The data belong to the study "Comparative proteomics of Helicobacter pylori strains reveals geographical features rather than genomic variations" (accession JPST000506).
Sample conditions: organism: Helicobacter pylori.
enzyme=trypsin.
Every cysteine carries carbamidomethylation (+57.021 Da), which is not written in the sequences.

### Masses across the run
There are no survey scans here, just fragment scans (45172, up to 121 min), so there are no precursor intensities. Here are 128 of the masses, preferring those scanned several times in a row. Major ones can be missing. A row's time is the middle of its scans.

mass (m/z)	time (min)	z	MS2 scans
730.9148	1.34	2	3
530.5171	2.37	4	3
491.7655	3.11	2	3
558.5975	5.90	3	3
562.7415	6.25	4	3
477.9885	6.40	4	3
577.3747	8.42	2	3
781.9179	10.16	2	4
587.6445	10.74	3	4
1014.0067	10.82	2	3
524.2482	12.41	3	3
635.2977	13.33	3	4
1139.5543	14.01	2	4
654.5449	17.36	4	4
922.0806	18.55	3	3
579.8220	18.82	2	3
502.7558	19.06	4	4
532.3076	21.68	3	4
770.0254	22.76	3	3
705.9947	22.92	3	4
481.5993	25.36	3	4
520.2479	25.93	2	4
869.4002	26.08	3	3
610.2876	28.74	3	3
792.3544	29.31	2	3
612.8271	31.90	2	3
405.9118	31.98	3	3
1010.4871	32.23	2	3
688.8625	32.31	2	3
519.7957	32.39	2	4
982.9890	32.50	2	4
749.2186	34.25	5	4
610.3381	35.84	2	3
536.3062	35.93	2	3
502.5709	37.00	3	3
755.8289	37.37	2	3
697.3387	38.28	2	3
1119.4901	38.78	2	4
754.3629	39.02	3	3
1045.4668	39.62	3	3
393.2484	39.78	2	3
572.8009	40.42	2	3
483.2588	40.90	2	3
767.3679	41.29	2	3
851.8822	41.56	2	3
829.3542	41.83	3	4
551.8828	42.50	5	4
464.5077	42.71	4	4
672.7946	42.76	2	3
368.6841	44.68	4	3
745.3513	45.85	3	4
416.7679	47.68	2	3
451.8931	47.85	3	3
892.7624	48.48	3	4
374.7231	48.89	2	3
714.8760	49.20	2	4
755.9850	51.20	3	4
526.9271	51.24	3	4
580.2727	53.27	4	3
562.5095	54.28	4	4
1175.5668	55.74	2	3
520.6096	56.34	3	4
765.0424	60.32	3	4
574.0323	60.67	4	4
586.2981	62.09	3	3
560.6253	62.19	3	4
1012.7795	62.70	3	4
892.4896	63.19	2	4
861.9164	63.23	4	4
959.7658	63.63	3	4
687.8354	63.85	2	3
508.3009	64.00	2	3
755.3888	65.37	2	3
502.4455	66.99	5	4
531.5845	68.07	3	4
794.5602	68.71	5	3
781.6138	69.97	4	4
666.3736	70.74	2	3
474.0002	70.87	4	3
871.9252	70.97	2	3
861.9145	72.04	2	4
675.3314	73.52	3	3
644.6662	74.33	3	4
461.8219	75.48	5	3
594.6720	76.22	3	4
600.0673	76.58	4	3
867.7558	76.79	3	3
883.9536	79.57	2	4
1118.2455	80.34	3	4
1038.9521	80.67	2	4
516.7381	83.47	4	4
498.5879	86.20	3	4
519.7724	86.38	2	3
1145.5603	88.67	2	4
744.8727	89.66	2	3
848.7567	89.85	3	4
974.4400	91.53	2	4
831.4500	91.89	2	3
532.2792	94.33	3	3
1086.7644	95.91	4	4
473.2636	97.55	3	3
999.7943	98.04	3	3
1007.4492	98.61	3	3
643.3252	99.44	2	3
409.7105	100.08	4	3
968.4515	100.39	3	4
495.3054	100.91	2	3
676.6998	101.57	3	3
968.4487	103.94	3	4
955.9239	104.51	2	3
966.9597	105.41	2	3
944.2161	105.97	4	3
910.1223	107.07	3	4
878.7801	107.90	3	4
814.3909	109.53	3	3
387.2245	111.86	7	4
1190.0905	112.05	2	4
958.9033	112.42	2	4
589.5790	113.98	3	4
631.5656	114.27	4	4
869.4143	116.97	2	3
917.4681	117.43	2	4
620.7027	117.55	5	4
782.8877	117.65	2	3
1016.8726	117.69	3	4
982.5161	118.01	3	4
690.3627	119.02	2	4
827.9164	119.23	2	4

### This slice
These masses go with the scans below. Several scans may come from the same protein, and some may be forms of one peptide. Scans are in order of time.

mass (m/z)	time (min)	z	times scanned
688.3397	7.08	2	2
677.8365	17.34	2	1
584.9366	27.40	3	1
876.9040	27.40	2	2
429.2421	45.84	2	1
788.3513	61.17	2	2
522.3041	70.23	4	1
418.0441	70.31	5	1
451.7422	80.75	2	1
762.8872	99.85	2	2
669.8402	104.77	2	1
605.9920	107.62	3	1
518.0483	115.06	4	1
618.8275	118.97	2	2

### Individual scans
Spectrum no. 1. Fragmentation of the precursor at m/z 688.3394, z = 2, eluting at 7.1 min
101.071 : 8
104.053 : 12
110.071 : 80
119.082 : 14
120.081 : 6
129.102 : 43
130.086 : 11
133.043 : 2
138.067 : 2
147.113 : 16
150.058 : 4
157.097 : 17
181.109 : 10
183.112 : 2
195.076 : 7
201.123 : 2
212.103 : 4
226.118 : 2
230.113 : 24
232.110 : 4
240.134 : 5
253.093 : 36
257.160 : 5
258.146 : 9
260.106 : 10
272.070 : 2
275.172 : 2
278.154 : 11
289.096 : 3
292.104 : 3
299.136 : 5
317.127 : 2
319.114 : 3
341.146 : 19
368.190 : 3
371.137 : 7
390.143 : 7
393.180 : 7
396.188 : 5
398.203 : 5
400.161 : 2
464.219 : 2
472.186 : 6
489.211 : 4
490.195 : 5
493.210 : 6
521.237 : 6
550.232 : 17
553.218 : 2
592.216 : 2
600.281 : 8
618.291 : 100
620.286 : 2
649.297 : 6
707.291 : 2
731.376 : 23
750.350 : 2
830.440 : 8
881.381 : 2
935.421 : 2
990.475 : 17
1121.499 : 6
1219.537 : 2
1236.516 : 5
Fragment ions:
101.071  Q immonium
104.053  M immonium
129.102  a2
130.086  y1-NH3
133.043  C(cam) immonium
147.113  y1
157.097  b2
183.112  internal VT-H2O
201.123  internal VT
212.103  internal TQ-H2O
226.118  internal PGA
230.113  internal TQ
232.110  internal CV-CO
240.134  b3-H2O
258.146  b3
260.106  internal CV
278.154  y2
289.096  internal QC
341.146  internal PGAD
368.190  b4-H2O
390.143  internal TQC
393.180  y3
464.219  y4
472.186  internal PGADM
489.211  internal VTQC
521.237  y5
600.281  y6-H2O
618.291  y6
731.376  y7
830.440  y8
990.475  y9
Proposed sequence: GVTQCVIPGADMK
Match confidence: very strong

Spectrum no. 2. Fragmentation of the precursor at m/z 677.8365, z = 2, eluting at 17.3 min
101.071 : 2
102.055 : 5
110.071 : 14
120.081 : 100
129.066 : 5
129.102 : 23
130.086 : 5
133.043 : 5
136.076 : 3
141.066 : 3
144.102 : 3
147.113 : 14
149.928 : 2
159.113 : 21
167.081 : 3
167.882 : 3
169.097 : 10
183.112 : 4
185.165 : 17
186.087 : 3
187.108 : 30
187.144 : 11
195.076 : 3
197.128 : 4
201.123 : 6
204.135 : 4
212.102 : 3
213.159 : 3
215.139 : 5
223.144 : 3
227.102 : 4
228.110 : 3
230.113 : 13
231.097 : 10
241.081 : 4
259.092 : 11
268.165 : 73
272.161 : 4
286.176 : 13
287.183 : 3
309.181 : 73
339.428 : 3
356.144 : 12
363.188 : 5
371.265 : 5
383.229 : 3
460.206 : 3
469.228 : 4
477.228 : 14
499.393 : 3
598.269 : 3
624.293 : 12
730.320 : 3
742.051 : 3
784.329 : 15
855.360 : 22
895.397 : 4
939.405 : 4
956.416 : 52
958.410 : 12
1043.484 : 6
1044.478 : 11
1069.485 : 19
Fragment ions:
102.055  E immonium
120.081  F immonium
129.102  y1-H2O
130.086  y1-NH3
133.043  C(cam) immonium
147.113  y1
159.113  a2
169.097  b2-H2O
185.165  internal VI-CO
187.108  b2
187.144  internal IT-CO
197.128  internal IT-H2O
213.159  internal VI
215.139  internal IT
268.165  b3-H2O
286.176  b3
363.188  y3
460.206  y4-NH3
477.228  y4
624.293  y5
784.329  y6
855.360  y7
956.416  y8
1069.485  y9
Proposed sequence: VSVITACFNSEK
Match confidence: very strong

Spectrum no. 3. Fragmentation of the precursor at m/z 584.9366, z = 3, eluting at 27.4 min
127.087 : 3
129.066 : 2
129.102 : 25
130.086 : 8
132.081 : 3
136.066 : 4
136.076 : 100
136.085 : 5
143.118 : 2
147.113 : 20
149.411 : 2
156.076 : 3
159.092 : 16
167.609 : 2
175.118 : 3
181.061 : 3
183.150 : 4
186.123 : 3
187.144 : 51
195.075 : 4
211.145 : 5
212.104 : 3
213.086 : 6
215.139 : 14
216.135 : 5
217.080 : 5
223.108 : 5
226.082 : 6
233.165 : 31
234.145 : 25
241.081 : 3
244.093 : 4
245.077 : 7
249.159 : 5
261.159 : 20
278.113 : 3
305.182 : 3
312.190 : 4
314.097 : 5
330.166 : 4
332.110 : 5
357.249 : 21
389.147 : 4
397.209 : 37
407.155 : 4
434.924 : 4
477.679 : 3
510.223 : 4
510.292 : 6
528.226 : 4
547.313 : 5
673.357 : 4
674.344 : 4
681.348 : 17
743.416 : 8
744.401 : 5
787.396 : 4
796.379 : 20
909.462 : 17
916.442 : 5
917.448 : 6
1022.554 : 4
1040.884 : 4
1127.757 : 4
Fragment ions:
129.102  y1-H2O
130.086  y1-NH3
136.076  Y immonium
147.113  y1
187.144  a2
215.139  b2
216.135  y2-H2O
217.080  internal ES
226.082  internal EN-H2O
234.145  y2
244.093  internal EN
245.077  internal DE
278.113  internal NY
314.097  internal DES-H2O
330.166  b3
332.110  internal DES
389.147  internal ENY-H2O
397.209  y3
407.155  internal ENY
510.292  y4
528.226  b5-H2O
673.357  y5
787.396  y6
916.442  y7
Proposed sequence: TLDESYQENYIYSK
Match confidence: weak
Close rivals: TLDESYQENYLYSK [weak]

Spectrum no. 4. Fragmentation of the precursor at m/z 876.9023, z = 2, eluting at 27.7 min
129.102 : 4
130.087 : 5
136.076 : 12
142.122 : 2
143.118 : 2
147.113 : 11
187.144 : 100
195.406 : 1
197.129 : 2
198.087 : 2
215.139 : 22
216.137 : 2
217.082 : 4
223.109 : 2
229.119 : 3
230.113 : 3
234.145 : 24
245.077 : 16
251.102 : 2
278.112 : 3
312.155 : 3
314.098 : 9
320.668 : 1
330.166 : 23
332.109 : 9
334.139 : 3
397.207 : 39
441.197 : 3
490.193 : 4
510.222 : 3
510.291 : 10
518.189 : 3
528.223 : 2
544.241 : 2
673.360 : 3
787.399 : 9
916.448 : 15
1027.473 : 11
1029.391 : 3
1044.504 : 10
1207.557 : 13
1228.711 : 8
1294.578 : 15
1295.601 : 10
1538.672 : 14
Fragment ions:
129.102  y1-H2O
130.087  y1-NH3
136.076  Y immonium
147.113  y1
187.144  a2
197.129  b2-H2O
215.139  b2
216.137  y2-H2O
217.082  internal ES
223.109  internal SY-CO
229.119  internal LD
234.145  y2
245.077  internal DE
251.102  internal SY
278.112  internal NY
312.155  b3-H2O
314.098  internal DES-H2O
330.166  b3
332.109  internal DES
397.207  y3
441.197  b4-H2O
510.291  y4
528.223  b5-H2O
673.360  y5
787.399  y6
916.448  y7
1027.473  y8-NH3
1044.504  y8
1207.557  y9
1294.578  y10
1538.672  y12
Proposed sequence: TLDESYQENYIYSK
Match confidence: weak
Close rivals: TLDESYQENYLYSK [weak]

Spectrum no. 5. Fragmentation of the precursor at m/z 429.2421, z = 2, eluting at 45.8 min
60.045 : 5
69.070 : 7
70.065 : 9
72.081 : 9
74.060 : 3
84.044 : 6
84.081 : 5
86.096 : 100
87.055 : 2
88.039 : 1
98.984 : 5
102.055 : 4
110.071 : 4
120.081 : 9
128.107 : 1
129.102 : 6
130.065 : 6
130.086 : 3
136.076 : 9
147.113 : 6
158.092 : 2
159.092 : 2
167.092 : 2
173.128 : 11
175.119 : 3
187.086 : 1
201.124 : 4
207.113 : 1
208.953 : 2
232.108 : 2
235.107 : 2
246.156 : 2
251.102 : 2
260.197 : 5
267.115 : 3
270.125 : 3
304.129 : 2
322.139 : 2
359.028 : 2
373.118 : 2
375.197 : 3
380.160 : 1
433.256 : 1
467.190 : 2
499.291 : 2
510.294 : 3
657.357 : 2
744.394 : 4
Fragment ions:
60.045  S immonium
84.081  K-NH3 immonium
86.096  L/I immonium
120.081  F immonium
129.102  y1-H2O
130.086  y1-NH3
136.076  Y immonium
147.113  y1
173.128  a2
201.124  b2
207.113  internal SF-CO
235.107  internal SF
251.102  internal SY
260.197  y2
304.129  internal SFS-H2O
322.139  internal SFS
510.294  y4
657.357  y5
744.394  y6
Proposed sequence: ISFSYLK
Match confidence: strong

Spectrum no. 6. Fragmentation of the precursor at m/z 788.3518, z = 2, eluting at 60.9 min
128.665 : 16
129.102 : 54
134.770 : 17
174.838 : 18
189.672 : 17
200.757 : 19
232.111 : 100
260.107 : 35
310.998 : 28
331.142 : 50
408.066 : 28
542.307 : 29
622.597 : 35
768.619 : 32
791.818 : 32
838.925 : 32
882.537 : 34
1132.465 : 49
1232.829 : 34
Fragment ions:
232.111  a2
260.107  b2
331.142  b3
1132.465  y9
Proposed sequence: CVAIGECGLDYYR
Match confidence: strong

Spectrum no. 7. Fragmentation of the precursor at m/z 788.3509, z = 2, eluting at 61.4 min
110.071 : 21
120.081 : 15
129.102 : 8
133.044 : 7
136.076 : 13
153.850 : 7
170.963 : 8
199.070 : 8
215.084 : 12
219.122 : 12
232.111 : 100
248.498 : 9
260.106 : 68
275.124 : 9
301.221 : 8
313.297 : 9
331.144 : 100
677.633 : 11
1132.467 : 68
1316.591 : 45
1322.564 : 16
The same precursor as scan 6. Recurring here: that scan's b2, b3 and y9.
Fragment ions:
133.044  a1
136.076  Y immonium
232.111  a2
260.106  b2
331.144  b3
1132.467  y9
1316.591  y11
Proposed sequence: CVAIGECGLDYYR
Match confidence: strong

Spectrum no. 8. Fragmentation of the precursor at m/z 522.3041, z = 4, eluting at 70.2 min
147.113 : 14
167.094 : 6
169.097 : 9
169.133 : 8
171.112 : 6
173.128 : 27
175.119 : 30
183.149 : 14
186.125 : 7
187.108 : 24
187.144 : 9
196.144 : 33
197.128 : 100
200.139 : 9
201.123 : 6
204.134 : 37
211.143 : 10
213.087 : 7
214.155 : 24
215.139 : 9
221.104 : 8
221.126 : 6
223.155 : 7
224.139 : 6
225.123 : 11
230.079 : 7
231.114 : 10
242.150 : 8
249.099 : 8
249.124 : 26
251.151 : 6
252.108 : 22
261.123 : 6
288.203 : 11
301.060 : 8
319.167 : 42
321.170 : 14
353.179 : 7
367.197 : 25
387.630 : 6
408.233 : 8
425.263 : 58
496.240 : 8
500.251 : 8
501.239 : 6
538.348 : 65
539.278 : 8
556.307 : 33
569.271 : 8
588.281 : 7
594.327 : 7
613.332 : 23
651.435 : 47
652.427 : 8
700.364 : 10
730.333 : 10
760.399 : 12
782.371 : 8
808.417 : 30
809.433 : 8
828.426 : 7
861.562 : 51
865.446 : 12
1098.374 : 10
Fragment ions:
175.119  y1
214.155  a2
224.139  b2-H2O
225.123  b2-NH3
242.150  b2
288.203  y2
353.179  b3-H2O
408.233  y3-NH3
425.263  y3
500.251  b4-H2O
501.239  b4-NH3
538.348  y4
613.332  b10 2+
651.435  y5
700.364  b6-H2O
828.426  b7-H2O
861.562  y7
Proposed sequence: QIEFSIQHNKPLIIHIR
Match confidence: strong

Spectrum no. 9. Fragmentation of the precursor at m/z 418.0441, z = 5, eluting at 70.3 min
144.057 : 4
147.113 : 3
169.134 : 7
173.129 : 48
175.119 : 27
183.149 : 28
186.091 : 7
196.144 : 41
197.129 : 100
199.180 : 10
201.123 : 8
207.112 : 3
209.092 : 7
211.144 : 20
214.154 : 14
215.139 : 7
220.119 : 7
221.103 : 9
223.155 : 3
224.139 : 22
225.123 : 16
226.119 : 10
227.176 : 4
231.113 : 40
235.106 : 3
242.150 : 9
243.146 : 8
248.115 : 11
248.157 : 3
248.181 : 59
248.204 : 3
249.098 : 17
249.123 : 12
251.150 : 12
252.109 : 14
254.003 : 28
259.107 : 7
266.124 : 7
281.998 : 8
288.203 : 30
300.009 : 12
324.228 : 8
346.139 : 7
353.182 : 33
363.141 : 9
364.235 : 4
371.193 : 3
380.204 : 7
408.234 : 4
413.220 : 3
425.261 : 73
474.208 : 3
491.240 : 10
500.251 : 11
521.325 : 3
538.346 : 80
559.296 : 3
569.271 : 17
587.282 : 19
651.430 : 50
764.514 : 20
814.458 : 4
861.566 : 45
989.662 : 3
The same neutral mass as scan 8, at another charge and at about the same time. Shared peaks include scan 8's b2, y1, y2, y3, y4, y5 and y7.
Fragment ions:
173.129  internal SI-CO
175.119  y1
183.149  internal PL-CO
199.180  internal LI-CO
201.123  internal SI
207.112  internal FS-CO
211.144  internal PL
214.154  a2
223.155  internal IH-CO
224.139  b2-H2O
225.123  b2-NH3
227.176  internal LI
235.106  internal FS
242.150  b2
243.146  internal NK
251.150  internal IH
252.109  internal HN
266.124  internal QH
288.203  y2
324.228  internal PLI
353.182  b3-H2O
364.235  internal IIH
371.193  b3
380.204  internal HNK
408.234  y3-NH3
425.261  y3
500.251  b4-H2O
521.325  y4-NH3
538.346  y4
587.282  b5-H2O
651.430  y5
764.514  y6
861.566  y7
989.662  y8
Proposed sequence: QIEFSIQHNKPLIIHIR
Match confidence: very strong

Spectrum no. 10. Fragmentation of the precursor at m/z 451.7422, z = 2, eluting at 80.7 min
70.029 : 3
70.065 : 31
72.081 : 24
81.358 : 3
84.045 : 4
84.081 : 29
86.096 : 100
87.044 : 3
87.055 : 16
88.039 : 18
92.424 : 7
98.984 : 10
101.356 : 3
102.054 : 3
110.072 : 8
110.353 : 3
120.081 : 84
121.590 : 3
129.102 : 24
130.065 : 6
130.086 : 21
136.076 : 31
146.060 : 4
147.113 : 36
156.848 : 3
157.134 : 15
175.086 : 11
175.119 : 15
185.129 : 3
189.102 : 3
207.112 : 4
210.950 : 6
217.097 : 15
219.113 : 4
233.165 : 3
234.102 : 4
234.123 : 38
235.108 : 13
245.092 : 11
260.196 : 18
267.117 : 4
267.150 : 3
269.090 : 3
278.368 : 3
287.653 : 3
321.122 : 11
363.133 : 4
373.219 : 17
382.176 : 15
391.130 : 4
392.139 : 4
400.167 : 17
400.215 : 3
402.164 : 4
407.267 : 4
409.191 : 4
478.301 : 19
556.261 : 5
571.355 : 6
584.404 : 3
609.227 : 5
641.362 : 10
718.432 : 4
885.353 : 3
Fragment ions:
84.081  K-NH3 immonium
86.096  L/I immonium
87.055  a1
120.081  F immonium
129.102  y1-H2O
130.086  y1-NH3
136.076  Y immonium
147.113  y1
207.112  internal YA-CO
219.113  internal AF
234.123  a2
235.108  internal YA
245.092  b2-NH3
260.196  y2
382.176  internal FYA
407.267  y3
478.301  y4
641.362  y5
Proposed sequence: NFYAFIK
Match confidence: strong

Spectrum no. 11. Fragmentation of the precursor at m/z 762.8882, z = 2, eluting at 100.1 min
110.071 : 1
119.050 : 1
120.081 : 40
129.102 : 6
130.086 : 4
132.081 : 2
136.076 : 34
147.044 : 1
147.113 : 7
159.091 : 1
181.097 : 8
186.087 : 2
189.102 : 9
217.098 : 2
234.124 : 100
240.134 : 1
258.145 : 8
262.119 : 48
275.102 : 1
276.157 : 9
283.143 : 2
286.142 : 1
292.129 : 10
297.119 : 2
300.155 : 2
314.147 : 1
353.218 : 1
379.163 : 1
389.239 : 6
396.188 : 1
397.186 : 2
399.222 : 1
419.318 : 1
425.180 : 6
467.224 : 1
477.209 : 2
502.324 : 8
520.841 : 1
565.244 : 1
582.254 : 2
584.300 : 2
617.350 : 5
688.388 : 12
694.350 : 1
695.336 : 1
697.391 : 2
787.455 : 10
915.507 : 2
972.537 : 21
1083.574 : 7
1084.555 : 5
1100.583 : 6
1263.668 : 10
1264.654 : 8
Fragment ions: none
Proposed sequence: no peptide assigned

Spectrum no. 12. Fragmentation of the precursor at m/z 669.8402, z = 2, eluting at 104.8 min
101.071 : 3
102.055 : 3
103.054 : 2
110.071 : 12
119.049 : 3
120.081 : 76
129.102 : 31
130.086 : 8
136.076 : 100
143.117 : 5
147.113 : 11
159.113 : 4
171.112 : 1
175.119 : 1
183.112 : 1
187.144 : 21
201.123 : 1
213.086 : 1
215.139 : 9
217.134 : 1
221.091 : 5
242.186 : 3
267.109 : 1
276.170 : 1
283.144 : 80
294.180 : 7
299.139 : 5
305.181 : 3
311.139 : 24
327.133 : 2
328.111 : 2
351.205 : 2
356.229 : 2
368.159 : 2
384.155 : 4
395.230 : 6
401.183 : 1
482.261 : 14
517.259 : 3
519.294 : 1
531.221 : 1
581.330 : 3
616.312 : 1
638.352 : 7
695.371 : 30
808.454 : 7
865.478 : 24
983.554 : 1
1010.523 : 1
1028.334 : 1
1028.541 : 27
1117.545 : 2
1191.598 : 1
Fragment ions:
120.081  F immonium
129.102  y1-H2O
130.086  y1-NH3
136.076  Y immonium
143.117  internal GI-CO
147.113  y1
171.112  internal GI
221.091  internal YG
276.170  y2-H2O
283.144  a2
294.180  y2
299.139  internal YY-CO
311.139  b2
327.133  internal YY
384.155  internal YYG
395.230  y3
482.261  y4
531.221  b4
581.330  y5
638.352  y6
695.371  y7
808.454  y8
865.478  y9
1010.523  y10-H2O
1028.541  y10
1191.598  y11
Proposed sequence: FYYGIGGVSTFK
Match confidence: very strong

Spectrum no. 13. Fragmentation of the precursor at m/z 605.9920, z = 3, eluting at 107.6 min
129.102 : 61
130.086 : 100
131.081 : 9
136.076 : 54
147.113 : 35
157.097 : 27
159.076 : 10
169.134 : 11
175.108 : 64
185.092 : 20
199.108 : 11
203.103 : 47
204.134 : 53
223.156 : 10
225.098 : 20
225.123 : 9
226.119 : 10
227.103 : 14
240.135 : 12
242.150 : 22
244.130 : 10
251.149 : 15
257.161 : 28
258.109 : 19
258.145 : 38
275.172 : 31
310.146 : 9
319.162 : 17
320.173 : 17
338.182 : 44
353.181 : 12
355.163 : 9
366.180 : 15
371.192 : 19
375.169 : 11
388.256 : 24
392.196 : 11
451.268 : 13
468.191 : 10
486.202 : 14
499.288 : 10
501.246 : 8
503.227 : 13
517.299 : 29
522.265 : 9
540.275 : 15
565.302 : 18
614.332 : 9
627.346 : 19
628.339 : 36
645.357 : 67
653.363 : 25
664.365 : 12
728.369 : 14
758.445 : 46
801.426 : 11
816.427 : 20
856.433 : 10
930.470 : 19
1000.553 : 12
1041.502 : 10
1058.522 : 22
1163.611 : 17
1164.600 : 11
Fragment ions:
129.102  y1-H2O
130.086  y1-NH3
136.076  Y immonium
147.113  y1
175.108  a2
185.092  b2-H2O
203.103  b2
223.156  internal HL-CO
225.098  internal SH
242.150  internal QL
251.149  internal HL
257.161  y2-H2O
258.109  internal QE
258.145  y2-NH3
275.172  y2
320.173  internal LSH-H2O
338.182  internal LSH
353.181  internal LQE-H2O
371.192  internal LQE
388.256  y3
451.268  internal LSHL
499.288  y4-H2O
501.246  internal SHLY
517.299  y4
522.265  b5-H2O
540.275  b5
627.346  y5-H2O
645.357  y5
653.363  b6
758.445  y6
816.427  b7
930.470  b8
1000.553  y8
1041.502  b9-NH3
1058.522  b9
1163.611  y9
Proposed sequence: TTLSHLYNQLQEIQK
Match confidence: very strong

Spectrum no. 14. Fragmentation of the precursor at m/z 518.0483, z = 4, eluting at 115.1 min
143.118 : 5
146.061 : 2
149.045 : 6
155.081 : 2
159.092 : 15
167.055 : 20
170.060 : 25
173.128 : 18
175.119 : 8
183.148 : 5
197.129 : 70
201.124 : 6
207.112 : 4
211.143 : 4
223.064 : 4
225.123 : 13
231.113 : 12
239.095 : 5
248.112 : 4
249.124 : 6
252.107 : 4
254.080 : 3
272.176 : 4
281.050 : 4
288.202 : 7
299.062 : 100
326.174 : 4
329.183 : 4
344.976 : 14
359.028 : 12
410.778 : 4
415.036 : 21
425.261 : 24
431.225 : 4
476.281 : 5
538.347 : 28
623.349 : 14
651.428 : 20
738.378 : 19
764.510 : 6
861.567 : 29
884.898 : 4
Against scan 9, the neutral mass is about 17.02 Da lighter. Recurring here: scan 9's y1, y2, y3, y4, y5, y6 and y7.
Fragment ions:
175.119  y1
197.129  a2
207.112  b2-H2O
225.123  b2
288.202  y2
326.174  a3
329.183  internal SIQ
425.261  y3
538.347  y4
651.428  y5
764.510  y6
861.567  y7
Proposed sequence: (-17.03)-QIEFSIQHNKPLIIHIR
Match confidence: very strong

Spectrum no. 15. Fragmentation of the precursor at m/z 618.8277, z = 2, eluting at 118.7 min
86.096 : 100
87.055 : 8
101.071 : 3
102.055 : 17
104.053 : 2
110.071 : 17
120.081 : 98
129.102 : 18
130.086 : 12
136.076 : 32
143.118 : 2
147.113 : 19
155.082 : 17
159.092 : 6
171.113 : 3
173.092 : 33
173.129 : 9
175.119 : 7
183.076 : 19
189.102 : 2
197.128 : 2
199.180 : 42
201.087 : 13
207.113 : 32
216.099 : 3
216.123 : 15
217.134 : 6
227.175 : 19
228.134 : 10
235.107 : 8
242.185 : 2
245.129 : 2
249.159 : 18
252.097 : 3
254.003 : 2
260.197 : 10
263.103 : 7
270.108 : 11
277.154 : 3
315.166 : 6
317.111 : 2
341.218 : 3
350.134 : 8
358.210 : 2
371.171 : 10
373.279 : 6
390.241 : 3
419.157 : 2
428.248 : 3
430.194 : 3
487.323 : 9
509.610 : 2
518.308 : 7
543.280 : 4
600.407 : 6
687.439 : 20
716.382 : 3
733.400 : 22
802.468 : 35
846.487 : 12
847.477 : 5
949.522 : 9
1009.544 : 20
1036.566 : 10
Fragment ions:
86.096  L/I immonium
87.055  N immonium
102.055  a1
120.081  F immonium
129.102  y1-H2O
130.086  y1-NH3
147.113  y1
173.092  a2
183.076  b2-H2O
199.180  internal LL-CO
201.087  b2
207.113  internal SF-CO
227.175  internal LL
228.134  internal LN
235.107  internal SF
242.185  y2-H2O
260.197  y2
263.103  internal FD
270.108  b3-H2O
315.166  internal SLN
341.218  internal LNL
350.134  internal SFD
373.279  y3
428.248  internal SLNL
430.194  internal DSLN
487.323  y4
600.407  y5
687.439  y6
802.468  y7
1036.566  y9
Proposed sequence: EASFDSLNLLK
Match confidence: weak
Close rivals: EASFDSLNILK [weak]

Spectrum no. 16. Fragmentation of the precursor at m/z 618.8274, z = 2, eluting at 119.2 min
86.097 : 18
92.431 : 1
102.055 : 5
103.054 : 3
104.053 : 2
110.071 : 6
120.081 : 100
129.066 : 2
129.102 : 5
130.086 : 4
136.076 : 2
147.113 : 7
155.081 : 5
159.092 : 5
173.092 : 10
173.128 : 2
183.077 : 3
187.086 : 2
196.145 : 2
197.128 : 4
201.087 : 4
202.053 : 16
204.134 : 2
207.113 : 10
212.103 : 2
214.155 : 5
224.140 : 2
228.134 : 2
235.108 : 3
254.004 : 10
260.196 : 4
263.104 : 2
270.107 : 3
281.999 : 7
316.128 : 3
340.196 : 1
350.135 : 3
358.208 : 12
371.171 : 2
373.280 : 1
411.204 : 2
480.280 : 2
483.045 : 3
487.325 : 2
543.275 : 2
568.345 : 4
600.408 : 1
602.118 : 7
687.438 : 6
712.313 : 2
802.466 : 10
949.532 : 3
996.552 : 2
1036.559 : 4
Fragment ions:
86.097  L/I immonium
102.055  a1
120.081  F immonium
129.102  y1-H2O
130.086  y1-NH3
147.113  y1
173.092  a2
183.077  b2-H2O
201.087  b2
207.113  internal SF-CO
228.134  internal LN
235.108  internal SF
260.196  y2
263.104  internal FD
270.107  b3-H2O
350.135  internal SFD
373.280  y3
487.325  y4
600.408  y5
687.438  y6
802.466  y7
949.532  y8
1036.559  y9
Proposed sequence: EASFDSLNLLK
Match confidence: weak
Close rivals: EASFDSLNILK [weak]

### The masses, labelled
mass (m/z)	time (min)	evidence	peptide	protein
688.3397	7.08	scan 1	GVTQCVIPGADMK	ycfH
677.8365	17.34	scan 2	VSVITACFNSEK	Glycosyltransferase (A0AAE7TRV9)
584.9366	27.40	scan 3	TLDESYQENYIYSK (I or L uncertain)	Helix-turn-helix domain-containing protein (A0A0B2EQD5)
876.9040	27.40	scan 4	TLDESYQENYIYSK (I or L uncertain)	Helix-turn-helix domain-containing protein (A0A0B2EQD5)
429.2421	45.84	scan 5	ISFSYLK	Glycosyltransferase (A0AAE7TRV9)
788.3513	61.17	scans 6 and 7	CVAIGECGLDYYR	ycfH
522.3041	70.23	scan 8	QIEFSIQHNKPLIIHIR	ycfH
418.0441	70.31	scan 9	QIEFSIQHNKPLIIHIR	ycfH
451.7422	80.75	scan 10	NFYAFIK	Tat pathway signal protein (A0A2T6VL26)
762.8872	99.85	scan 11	unassigned	-
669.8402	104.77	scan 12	FYYGIGGVSTFK	ycfH
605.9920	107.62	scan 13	TTLSHLYNQLQEIQK	Helix-turn-helix domain-containing protein (A0A0B2EQD5)
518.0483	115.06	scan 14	(-17.03)-QIEFSIQHNKPLIIHIR	ycfH
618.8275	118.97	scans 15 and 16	EASFDSLNLLK (I or L uncertain)	ycfH

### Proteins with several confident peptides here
- Scans 1, 6, 7, 8, 9, 12, 14, 15 and 16: 5 peptides of Deoxyribonuclease YcfH (ycfH, A0AAD1DDE2). These scans cover residues 29-41, 84-96, 117-144 and 169-180 of its 254 residues.
- Scans 2 and 5: 2 peptides of Glycosyltransferase (HG562_00490, A0AAE7TRV9). These scans cover residues 4-15 and 188-194 of its 260 residues.
- Scans 3, 4 and 13: 2 peptides of Helix-turn-helix domain-containing protein (B0X56_05010, A0A0B2EQD5). These scans cover residues 43-56 and 82-96 of its 168 residues.